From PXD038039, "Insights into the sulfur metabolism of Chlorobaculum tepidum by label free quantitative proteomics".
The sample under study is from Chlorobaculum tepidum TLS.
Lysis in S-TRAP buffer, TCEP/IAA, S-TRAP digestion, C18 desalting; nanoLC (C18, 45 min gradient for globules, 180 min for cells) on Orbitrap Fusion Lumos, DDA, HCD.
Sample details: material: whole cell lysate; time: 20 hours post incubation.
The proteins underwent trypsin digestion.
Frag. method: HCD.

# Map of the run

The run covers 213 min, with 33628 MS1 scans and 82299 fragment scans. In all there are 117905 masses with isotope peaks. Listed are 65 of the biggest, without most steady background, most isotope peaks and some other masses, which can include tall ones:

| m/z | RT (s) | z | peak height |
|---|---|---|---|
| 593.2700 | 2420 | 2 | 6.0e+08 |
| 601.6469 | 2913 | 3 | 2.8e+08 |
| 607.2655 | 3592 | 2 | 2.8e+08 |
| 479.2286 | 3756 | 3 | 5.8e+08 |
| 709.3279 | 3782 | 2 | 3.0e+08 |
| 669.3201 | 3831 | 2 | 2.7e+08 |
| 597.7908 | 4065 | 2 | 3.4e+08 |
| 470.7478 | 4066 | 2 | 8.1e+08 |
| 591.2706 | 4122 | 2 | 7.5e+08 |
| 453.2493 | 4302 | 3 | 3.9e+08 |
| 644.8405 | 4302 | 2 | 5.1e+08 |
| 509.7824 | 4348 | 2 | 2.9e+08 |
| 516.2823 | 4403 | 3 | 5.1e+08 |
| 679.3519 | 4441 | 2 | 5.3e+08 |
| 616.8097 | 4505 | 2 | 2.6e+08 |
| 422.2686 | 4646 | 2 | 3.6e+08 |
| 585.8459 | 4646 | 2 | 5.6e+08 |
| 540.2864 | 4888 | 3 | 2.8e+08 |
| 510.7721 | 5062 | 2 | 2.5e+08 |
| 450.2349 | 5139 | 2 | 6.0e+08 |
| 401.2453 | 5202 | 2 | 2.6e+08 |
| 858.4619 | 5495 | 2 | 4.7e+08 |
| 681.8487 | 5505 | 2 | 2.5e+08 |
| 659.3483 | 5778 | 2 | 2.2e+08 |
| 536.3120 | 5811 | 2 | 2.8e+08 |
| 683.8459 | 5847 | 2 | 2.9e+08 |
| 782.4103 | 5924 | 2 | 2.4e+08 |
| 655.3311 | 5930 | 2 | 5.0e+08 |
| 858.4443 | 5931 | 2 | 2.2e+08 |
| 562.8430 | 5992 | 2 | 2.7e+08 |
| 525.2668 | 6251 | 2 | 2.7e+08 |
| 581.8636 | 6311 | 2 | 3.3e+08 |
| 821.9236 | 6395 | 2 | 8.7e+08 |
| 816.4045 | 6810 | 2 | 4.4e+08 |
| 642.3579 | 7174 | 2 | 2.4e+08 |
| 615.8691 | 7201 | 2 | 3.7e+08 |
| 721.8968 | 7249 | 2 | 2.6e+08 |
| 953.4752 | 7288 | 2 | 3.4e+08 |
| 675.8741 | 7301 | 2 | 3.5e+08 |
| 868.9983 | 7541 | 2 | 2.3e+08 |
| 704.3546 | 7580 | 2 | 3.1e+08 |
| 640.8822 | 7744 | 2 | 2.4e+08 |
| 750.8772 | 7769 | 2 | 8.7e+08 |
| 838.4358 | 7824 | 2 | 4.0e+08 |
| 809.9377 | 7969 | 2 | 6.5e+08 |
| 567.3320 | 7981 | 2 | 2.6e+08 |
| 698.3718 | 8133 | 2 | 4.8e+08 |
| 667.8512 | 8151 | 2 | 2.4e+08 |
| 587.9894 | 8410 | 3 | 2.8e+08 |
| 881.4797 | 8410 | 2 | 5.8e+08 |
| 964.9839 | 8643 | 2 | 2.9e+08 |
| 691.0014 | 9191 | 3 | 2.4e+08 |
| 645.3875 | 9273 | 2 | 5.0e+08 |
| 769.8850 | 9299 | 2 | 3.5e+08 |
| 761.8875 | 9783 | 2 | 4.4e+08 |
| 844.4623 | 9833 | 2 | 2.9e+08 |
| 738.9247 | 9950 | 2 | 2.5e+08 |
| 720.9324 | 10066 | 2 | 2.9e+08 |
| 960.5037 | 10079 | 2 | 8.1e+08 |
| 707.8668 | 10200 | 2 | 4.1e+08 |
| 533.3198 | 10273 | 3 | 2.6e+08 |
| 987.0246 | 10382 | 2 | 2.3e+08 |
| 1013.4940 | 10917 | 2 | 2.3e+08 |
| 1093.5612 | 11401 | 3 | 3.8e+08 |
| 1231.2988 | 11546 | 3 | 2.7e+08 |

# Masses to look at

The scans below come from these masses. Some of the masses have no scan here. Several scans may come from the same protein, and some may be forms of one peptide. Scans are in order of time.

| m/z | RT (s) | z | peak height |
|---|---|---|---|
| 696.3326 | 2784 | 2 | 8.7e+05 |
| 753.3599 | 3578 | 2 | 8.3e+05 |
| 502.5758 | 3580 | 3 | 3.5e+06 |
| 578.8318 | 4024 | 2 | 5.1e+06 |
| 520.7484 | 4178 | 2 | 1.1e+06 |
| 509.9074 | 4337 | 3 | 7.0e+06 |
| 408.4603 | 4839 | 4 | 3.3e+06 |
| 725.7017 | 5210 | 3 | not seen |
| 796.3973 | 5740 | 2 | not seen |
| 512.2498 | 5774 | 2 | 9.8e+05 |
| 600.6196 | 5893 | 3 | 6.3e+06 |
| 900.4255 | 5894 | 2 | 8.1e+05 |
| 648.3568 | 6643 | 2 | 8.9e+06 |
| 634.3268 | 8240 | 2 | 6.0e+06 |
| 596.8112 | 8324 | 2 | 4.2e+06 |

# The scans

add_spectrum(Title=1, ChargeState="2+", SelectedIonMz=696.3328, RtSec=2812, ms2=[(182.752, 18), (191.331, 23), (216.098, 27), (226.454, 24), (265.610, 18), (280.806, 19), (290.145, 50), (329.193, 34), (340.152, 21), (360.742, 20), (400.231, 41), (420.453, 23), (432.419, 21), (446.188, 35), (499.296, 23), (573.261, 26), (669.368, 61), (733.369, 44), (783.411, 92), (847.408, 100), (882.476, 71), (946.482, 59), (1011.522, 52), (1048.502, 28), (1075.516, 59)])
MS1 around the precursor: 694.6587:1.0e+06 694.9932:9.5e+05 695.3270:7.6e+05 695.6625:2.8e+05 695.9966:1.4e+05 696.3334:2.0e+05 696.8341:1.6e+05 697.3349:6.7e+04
Proposed sequence: TSQEVNSM[Oxidation]VAGPR
Match probability: 99%
Matched peaks: 329.19 -> y3+; 400.23 -> y4+; 446.19 -> b4+; 499.30 -> y5+; 669.37 -> y7-CH4SO+; 733.37 -> y7+; 783.41 -> y8-CH4SO+; 847.41 -> y8+; 882.48 -> y9-CH4SO+; 946.48 -> y9+; 1011.52 -> y10-CH4SO+; 1075.52 -> y10+

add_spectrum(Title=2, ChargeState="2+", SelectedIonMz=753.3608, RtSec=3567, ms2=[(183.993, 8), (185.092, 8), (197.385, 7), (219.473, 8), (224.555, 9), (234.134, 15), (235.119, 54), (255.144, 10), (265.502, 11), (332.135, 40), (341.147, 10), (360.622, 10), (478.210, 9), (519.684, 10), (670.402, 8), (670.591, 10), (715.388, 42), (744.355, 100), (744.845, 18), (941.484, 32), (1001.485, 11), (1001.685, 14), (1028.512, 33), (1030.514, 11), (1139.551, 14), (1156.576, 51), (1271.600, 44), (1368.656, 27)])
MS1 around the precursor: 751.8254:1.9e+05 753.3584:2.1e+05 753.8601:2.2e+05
Proposed sequence: HPDQSPEPAFQPR
Match probability: 99%
Matched peaks: 185.09 -> SP internal; 235.12 -> b2+; 255.14 -> y2-NH3+; 332.14 -> b3-H2O+; 341.15 -> PDQ internal; 715.39 -> y6+; 744.36 -> prec-H2O++; 744.85 -> prec-NH3++; 941.48 -> y8+; 1028.51 -> y9+; 1139.55 -> y10-NH3+; 1156.58 -> y10+; 1271.60 -> y11+; 1368.66 -> y12+

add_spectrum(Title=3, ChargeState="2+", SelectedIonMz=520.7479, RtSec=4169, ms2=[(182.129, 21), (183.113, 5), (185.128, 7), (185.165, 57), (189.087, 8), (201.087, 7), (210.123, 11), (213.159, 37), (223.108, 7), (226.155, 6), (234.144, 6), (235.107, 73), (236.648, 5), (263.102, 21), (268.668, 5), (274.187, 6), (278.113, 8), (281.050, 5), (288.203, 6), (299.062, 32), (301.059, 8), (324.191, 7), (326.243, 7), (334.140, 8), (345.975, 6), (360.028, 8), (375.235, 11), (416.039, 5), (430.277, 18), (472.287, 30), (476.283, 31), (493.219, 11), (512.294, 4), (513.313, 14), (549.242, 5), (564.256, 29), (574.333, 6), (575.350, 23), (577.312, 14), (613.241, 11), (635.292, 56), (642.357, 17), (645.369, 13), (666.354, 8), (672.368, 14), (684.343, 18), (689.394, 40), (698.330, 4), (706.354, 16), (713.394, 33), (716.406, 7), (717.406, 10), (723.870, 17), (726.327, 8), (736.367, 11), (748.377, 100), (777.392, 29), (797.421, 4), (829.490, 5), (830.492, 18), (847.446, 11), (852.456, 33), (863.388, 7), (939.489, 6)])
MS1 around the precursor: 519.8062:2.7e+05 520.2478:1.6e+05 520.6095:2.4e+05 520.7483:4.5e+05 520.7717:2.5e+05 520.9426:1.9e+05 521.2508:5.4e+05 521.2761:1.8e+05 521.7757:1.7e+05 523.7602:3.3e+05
Proposed sequence: DFAEM[Oxidation]GVVR selected as M+1
Match probability: 80%
Matched peaks: 235.11 -> a2+; 263.10 -> b2+; 274.19 -> y2+; 334.14 -> b3+; 430.28 -> y4+; 513.31 -> y5-CH4SO+; 577.31 -> y5+; 642.36 -> y6-CH4SO+; 706.35 -> y6+; 713.39 -> y7-CH4SO+; 777.39 -> y7+

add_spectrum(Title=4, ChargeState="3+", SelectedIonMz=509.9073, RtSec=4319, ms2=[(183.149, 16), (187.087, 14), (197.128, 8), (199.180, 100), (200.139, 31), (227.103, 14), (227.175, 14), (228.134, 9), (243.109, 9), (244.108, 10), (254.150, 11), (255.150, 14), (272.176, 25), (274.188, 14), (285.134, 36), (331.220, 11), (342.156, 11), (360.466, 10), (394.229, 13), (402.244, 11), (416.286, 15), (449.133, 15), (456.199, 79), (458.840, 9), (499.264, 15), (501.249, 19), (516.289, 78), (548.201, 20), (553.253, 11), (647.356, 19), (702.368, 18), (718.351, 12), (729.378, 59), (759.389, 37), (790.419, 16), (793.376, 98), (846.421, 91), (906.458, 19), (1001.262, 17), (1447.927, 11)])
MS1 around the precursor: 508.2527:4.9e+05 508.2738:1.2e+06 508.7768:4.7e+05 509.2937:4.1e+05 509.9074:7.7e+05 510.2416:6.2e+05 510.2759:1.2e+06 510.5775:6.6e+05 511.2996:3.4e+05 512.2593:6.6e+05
Proposed sequence: FHGNPESGWNQVR
Match probability: 99%
Matched peaks: 274.19 -> y2+; 285.13 -> b2+; 342.16 -> b3+; 402.24 -> y3+; 456.20 -> b4+; 499.26 -> y4-NH3+; 516.29 -> y4+; 553.25 -> b5+; 702.37 -> y5+; 759.39 -> y6+; 846.42 -> y7+

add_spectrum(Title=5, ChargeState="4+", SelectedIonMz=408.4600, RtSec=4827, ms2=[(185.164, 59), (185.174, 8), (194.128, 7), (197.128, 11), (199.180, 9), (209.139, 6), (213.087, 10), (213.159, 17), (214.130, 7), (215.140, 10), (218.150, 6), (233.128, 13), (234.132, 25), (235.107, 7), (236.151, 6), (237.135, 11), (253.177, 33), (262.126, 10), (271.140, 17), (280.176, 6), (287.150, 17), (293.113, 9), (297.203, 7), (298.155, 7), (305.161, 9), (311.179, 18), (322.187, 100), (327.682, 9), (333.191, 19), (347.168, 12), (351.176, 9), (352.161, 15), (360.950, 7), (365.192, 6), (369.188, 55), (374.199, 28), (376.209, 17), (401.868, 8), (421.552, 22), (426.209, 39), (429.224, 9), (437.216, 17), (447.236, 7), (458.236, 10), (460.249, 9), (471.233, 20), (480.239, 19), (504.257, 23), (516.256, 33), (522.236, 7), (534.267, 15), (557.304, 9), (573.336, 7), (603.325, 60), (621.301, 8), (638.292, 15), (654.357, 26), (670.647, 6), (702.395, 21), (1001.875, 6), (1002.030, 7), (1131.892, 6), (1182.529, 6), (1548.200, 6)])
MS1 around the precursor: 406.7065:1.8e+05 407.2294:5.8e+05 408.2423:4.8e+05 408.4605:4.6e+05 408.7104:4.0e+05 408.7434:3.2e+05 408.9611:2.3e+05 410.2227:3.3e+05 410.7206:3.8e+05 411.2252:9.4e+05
Proposed sequence: RPDFRPDGRPDFR
Match probability: 99%
Matched peaks: 236.15 -> b2-H2O+; 237.14 -> b2-NH3+; 305.16 -> y2-NH3+; 322.19 -> y2+; 351.18 -> b3-H2O+; 352.16 -> b3-NH3+; 365.19 -> y6-H2O++; 369.19 -> b3+; 374.20 -> y6++; 421.55 -> y10+++; 426.21 -> RPDG internal; 437.22 -> y3+; 471.23 -> b8++; 480.24 -> y8++; 516.26 -> b4+; 534.27 -> y4+; 638.29 -> PDGRPD internal

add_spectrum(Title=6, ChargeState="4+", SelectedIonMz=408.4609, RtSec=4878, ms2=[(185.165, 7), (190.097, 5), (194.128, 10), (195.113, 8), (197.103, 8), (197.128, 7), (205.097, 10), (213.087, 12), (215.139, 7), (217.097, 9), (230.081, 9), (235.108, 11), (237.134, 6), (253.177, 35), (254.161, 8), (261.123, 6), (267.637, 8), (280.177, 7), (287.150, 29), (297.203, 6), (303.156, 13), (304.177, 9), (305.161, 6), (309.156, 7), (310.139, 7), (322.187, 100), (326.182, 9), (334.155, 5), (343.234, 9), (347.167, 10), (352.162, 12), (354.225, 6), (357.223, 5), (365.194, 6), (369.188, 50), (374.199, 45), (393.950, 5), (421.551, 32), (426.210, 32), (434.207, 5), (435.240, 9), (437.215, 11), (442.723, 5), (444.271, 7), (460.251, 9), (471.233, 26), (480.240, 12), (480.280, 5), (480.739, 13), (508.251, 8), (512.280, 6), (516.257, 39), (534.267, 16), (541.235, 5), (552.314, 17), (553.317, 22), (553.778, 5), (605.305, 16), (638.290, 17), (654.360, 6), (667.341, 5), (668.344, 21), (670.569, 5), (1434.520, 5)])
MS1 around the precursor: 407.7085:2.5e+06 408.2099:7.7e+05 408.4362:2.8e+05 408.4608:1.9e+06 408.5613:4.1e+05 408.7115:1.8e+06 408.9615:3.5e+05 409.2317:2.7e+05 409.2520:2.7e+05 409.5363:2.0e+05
Same precursor as scan 5. The peaks in common include scan 5's b4+, b8++, y2+, y3+, y4+, y6++, y8++ and y10+++.
Proposed sequence: RPDFRPDGRPDFR
Match probability: 99%
Matched peaks: 213.09 -> PD internal; 237.13 -> b2-NH3+; 254.16 -> b2+; 267.64 -> y4++; 304.18 -> y2-H2O+; 305.16 -> y2-NH3+; 322.19 -> y2+; 352.16 -> b3-NH3+; 365.19 -> y6-H2O++; 369.19 -> b3+; 374.20 -> y6++; 421.55 -> y10+++; 426.21 -> RPDG internal; 434.21 -> b7-NH3++; 437.22 -> y3+; 442.72 -> b7++; 471.23 -> b8++; 480.24 -> y8++; 480.74 -> y8++ iso1; 516.26 -> b4+; 534.27 -> y4+; 638.29 -> PDGRPD internal

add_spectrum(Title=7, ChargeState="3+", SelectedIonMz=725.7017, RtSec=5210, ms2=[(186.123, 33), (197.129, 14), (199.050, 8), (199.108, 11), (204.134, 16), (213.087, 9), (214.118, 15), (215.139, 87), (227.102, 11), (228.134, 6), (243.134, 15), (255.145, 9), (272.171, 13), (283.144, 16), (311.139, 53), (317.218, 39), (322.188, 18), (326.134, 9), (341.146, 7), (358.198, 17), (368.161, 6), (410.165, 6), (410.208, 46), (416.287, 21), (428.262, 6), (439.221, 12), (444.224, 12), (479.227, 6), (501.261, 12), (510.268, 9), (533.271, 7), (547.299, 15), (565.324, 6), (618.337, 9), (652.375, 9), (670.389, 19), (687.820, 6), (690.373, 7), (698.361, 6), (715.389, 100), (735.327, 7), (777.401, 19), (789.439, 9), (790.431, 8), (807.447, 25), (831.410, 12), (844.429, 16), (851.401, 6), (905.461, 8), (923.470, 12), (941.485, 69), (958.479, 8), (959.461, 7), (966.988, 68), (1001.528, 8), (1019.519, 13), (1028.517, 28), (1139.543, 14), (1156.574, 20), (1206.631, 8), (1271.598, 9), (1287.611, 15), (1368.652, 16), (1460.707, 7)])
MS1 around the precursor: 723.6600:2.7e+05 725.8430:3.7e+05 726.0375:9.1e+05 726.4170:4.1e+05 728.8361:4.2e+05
Compared with scan 2, this peptide measures about 669.38 Da heavier. Shared peaks include scan 2's y6+, y8+, y9+, y10+, y11+ and y12+.
Proposed sequence: EISAIRHPDQSPEPAFQPR
Match probability: 99%
Matched peaks: 199.11 -> PE-CO internal; 213.09 -> PD internal; 215.14 -> a2+; 227.10 -> PE internal; 243.13 -> b2+; 255.15 -> y2-NH3+; 272.17 -> y2+; 341.15 -> PDQ internal; 358.20 -> y6++; 428.26 -> SAIR internal; 444.22 -> PAFQ internal; 501.26 -> b9-H2O++; 510.27 -> b9++; 547.30 -> y4+; 618.34 -> y5+; 652.38 -> b6-H2O+; 670.39 -> b6+; 698.36 -> y6-NH3+; 715.39 -> y6+; 789.44 -> b7-H2O+; 807.45 -> b7+; 831.41 -> y14++; 844.43 -> y7+; 923.47 -> y16++; 941.49 -> y8+; 958.48 -> y17-NH3++; 966.99 -> y17++; 1019.52 -> b9+; 1028.52 -> y9+; 1139.54 -> y10-NH3+; 1156.57 -> y10+; 1271.60 -> y11+; 1368.65 -> y12+; 1460.71 -> b13+

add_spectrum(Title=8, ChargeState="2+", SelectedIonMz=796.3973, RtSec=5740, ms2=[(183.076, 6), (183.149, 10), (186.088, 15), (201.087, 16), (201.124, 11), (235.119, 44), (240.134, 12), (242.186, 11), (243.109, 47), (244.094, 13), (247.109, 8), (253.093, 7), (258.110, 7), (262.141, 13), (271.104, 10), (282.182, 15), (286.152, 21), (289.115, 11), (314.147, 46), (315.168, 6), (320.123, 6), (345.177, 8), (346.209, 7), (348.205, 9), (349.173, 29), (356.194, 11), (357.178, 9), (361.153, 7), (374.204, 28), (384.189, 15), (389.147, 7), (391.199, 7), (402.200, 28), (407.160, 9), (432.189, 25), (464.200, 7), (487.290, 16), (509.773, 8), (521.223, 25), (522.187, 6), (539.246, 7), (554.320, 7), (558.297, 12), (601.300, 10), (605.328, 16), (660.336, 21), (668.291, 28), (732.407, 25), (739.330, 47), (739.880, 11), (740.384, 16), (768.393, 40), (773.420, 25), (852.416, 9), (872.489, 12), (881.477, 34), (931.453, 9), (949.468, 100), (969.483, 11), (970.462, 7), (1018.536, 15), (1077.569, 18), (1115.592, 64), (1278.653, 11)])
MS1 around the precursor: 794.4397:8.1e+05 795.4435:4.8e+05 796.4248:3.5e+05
Proposed sequence: EALDQYVIGQEQAK
Match probability: 90%
Matched peaks: 183.08 -> b2-H2O+; 201.09 -> b2+; 201.12 -> y2-NH3+; 346.21 -> y3+; 509.77 -> y9-NH3++; 539.25 -> b5-H2O+; 660.34 -> y6+; 773.42 -> y7+; 872.49 -> y8+; 1018.54 -> y9-NH3+; 1278.65 -> y11+

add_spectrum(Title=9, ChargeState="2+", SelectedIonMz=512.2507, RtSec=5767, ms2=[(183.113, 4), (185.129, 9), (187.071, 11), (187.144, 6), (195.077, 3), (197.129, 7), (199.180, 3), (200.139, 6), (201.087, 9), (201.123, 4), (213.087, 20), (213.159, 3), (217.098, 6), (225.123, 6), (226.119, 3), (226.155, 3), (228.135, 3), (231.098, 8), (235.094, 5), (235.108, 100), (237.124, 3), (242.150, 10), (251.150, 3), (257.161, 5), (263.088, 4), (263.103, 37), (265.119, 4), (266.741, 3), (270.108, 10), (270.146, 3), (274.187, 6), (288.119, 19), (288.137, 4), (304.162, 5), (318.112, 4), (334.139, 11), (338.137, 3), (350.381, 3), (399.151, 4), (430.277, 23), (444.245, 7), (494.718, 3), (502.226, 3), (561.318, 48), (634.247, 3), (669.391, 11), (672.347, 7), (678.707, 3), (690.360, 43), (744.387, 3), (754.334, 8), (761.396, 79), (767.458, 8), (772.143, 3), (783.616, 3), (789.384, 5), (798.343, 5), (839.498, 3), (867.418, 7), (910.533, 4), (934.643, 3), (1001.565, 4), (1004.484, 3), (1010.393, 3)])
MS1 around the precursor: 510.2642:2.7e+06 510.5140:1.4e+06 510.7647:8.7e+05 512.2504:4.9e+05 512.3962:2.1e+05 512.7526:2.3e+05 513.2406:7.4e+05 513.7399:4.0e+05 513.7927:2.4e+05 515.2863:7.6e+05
Proposed sequence: DFAEMGVVR
Match probability: 99%
Matched peaks: 201.09 -> AE internal; 235.11 -> a2+; 257.16 -> y2-NH3+; 263.10 -> b2+; 274.19 -> y2+; 288.14 -> MGV internal; 318.11 -> EMG internal; 334.14 -> b3+; 430.28 -> y4+; 561.32 -> y5+; 672.35 -> y6-H2O+; 690.36 -> y6+; 761.40 -> y7+

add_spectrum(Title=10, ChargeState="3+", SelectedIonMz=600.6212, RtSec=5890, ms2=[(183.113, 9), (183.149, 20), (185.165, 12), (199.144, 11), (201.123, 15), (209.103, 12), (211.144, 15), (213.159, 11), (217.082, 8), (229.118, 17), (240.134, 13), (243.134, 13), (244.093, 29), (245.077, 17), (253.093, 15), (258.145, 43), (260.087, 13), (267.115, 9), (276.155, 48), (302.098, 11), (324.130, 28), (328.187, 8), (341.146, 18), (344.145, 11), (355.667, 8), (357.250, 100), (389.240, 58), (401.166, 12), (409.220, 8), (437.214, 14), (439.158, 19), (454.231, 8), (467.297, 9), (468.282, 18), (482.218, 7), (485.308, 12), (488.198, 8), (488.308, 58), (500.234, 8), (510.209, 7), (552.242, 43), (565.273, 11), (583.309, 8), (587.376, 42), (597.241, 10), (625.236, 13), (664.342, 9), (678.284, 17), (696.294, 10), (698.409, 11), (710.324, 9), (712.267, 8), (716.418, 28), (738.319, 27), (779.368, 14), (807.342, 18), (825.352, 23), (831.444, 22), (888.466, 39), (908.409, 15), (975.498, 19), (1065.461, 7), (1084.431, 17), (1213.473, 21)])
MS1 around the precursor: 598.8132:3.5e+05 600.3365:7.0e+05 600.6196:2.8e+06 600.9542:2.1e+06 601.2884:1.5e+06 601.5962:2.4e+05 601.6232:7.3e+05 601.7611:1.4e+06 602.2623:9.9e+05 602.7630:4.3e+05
Proposed sequence: LDAHDWSSGDEVVIEK
Match probability: 99%
Matched peaks: 185.17 -> VI-CO internal; 199.14 -> VV internal; 201.12 -> a2+; 209.10 -> AH internal; 213.16 -> VI internal; 217.08 -> DE-CO internal; 229.12 -> b2+; 243.13 -> IE internal; 245.08 -> DE internal; 253.09 -> HD internal; 258.15 -> y2-H2O+; 260.09 -> SGD internal; 276.16 -> y2+; 302.10 -> GDE internal; 324.13 -> DAH internal; 328.19 -> EVV internal; 344.15 -> DEV internal; 389.24 -> y3+; 401.17 -> GDEV internal; 409.22 -> a4+; 437.21 -> b4+; 439.16 -> DAHD internal; 488.31 -> y4+; 510.21 -> AHDW internal; 552.24 -> b5+; 587.38 -> y5+; 698.41 -> y6-H2O+; 710.32 -> a6+; 716.42 -> y6+; 738.32 -> b6+; 807.34 -> b7-H2O+; 825.35 -> b7+; 831.44 -> y7+; 888.47 -> y8+; 975.50 -> y9+; 1084.43 -> b10+; 1213.47 -> b11+

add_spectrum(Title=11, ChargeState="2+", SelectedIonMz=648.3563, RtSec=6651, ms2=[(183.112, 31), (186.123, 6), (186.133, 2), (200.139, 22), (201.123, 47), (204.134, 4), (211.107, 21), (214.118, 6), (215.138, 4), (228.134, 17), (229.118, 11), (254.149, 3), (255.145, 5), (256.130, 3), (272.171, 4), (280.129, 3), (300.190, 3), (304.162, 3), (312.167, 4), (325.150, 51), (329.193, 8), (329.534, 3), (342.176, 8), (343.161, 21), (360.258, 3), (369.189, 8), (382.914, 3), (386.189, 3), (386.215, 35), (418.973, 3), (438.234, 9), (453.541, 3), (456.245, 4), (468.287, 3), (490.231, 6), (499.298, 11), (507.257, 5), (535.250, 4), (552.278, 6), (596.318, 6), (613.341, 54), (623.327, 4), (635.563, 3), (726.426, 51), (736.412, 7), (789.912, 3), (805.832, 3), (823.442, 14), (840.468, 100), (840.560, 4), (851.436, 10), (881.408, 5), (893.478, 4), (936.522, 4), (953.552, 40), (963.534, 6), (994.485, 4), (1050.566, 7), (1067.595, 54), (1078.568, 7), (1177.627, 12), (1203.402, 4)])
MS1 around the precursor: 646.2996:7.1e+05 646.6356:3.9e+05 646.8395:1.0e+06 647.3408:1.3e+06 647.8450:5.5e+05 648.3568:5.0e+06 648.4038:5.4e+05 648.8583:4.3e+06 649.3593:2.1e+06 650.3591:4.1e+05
Proposed sequence: EVNLNINIGGPR
Match probability: 99%
Matched peaks: 186.12 -> VN-CO internal; 200.14 -> NL-CO internal; 201.12 -> a2+; 211.11 -> b2-H2O+; 214.12 -> VN internal; 228.13 -> NL internal; 229.12 -> b2+; 255.15 -> y2-NH3+; 272.17 -> y2+; 312.17 -> y3-NH3+; 325.15 -> b3-H2O+; 329.19 -> y3+; 342.18 -> NLN internal; 343.16 -> b3+; 369.19 -> y4-NH3+; 386.22 -> y4+; 438.23 -> b4-H2O+; 456.25 -> b4+; 499.30 -> y5+; 552.28 -> b5-H2O+; 596.32 -> y6-NH3+; 613.34 -> y6+; 726.43 -> y7+; 823.44 -> y8-NH3+; 840.47 -> y8+; 893.48 -> b8-NH3+; 936.52 -> y9-NH3+; 953.55 -> y9+; 1050.57 -> y10-NH3+; 1067.60 -> y10+

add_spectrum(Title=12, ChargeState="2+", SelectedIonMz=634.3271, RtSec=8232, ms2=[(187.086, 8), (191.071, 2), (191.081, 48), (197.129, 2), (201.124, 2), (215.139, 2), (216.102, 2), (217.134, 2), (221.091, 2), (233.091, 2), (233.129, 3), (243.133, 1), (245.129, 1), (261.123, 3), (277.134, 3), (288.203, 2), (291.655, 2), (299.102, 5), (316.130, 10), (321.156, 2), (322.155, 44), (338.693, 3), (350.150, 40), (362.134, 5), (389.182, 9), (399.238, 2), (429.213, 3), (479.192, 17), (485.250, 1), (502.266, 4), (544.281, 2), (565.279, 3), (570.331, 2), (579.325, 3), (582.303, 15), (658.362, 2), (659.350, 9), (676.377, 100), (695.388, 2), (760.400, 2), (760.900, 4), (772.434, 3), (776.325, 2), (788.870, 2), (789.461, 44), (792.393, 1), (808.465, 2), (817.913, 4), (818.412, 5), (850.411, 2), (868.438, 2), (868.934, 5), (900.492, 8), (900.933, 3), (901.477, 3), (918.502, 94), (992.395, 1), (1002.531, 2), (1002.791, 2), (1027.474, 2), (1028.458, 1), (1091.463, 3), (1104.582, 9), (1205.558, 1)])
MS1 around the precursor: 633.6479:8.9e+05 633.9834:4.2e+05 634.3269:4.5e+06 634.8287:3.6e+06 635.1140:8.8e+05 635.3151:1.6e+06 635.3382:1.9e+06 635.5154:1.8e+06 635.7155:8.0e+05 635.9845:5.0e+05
Proposed sequence: YWELPYQLR
Match probability: 99%
Matched peaks: 215.14 -> EL-CO internal; 233.13 -> PY-CO internal; 243.13 -> EL internal; 261.12 -> PY internal; 288.20 -> y2+; 316.13 -> WE internal; 322.16 -> a2+; 338.69 -> y5++; 350.15 -> b2+; 389.18 -> PYQ internal; 399.24 -> y3-NH3+; 429.21 -> WEL internal; 479.19 -> b3+; 502.27 -> LPYQ internal; 544.28 -> y8-NH3++; 579.33 -> y4+; 659.35 -> y5-NH3+; 676.38 -> y5+; 772.43 -> y6-NH3+; 789.46 -> y6+; 900.49 -> y7-H2O+; 901.48 -> y7-NH3+; 918.50 -> y7+; 1104.58 -> y8+
Probably mixed in: VTDIM[Oxidation]RDEDLLPFYR/3 at m/z 633.65, with 201.12 -> b2+; 485.25 -> y3+; 582.30 -> y4+; 695.39 -> y5+; 808.47 -> y6+; 1091.46 -> b9+

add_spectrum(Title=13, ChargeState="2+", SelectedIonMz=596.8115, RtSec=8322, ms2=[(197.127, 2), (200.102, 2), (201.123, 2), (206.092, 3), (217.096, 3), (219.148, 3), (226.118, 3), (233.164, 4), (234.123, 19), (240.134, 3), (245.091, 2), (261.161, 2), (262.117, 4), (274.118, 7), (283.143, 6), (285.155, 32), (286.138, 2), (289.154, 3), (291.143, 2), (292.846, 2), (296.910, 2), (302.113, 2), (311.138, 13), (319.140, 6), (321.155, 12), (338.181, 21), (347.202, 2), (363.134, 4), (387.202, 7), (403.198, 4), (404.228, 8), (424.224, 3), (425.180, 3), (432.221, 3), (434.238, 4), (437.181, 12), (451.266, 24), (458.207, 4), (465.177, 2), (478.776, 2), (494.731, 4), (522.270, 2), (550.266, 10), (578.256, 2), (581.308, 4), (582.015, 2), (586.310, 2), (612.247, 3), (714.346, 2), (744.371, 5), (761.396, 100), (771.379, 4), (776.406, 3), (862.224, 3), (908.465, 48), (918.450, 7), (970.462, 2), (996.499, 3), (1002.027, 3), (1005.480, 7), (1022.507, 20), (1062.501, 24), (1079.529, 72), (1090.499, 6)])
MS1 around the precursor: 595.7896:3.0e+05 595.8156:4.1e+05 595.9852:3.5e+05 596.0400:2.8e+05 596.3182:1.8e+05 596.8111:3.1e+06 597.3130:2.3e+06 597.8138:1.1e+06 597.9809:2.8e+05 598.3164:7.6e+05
Proposed sequence: LGNFYFIYR
Match probability: 99%
Matched peaks: 233.16 -> FI-CO internal; 234.12 -> NF-CO internal; 261.16 -> FI internal; 262.12 -> NF internal; 283.14 -> FY-CO internal; 285.16 -> b3+; 311.14 -> FY internal; 319.14 -> GNF internal; 321.16 -> y2-NH3+; 338.18 -> y2+; 404.23 -> a4+; 424.22 -> YFI internal; 425.18 -> NFY internal; 432.22 -> b4+; 434.24 -> y3-NH3+; 451.27 -> y3+; 458.21 -> FYF internal; 578.26 -> b5-NH3+; 581.31 -> y4-NH3+; 744.37 -> y5-NH3+; 761.40 -> y5+; 908.47 -> y6+; 1005.48 -> y7-NH3+; 1022.51 -> y7+; 1062.50 -> y8-NH3+; 1079.53 -> y8+

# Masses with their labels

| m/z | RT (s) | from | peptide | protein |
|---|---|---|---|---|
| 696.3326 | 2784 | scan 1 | TSQEVNSM[Oxidation]VAGPR | clpX |
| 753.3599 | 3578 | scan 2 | HPDQSPEPAFQPR | clpX |
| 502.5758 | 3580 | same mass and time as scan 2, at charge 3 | HPDQSPEPAFQPR | clpX |
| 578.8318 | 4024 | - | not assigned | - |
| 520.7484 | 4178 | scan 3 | DFAEM[Oxidation]GVVR selected as M+1 (uncertain) | argR, if the peptide is right |
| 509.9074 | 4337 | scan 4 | FHGNPESGWNQVR | Uncharacterized protein (Q8KCV5) |
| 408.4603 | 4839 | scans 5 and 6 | RPDFRPDGRPDFR | Uncharacterized protein (Q8KCV5) |
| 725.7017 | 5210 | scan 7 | EISAIRHPDQSPEPAFQPR | clpX |
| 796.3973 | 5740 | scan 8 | EALDQYVIGQEQAK | clpX |
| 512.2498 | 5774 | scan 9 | DFAEMGVVR | argR |
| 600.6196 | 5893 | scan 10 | LDAHDWSSGDEVVIEK | clpX |
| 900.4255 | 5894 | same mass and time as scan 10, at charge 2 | LDAHDWSSGDEVVIEK | clpX |
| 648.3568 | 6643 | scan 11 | EVNLNINIGGPR | Uncharacterized protein (Q8KCV5) |
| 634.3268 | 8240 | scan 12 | YWELPYQLR | Uncharacterized protein (Q8KCV5) |
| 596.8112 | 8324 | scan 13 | LGNFYFIYR | Uncharacterized protein (Q8KCV5) |

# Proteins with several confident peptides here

- Scans 1, 2, 7, 8 and 10: 5 peptides of ATP-dependent Clp protease ATP-binding subunit ClpX (clpX, Q8KFC3). These scans cover residues 32-44, 62-80, 89-102 and 116-131 of its 439 residues.
- Scans 4, 5, 6, 11, 12 and 13: 5 peptides of Uncharacterized protein (CT1305, Q8KCV5). These scans cover residues 71-82, 112-120, 139-147, 293-305 and 449-461 of its 461 residues.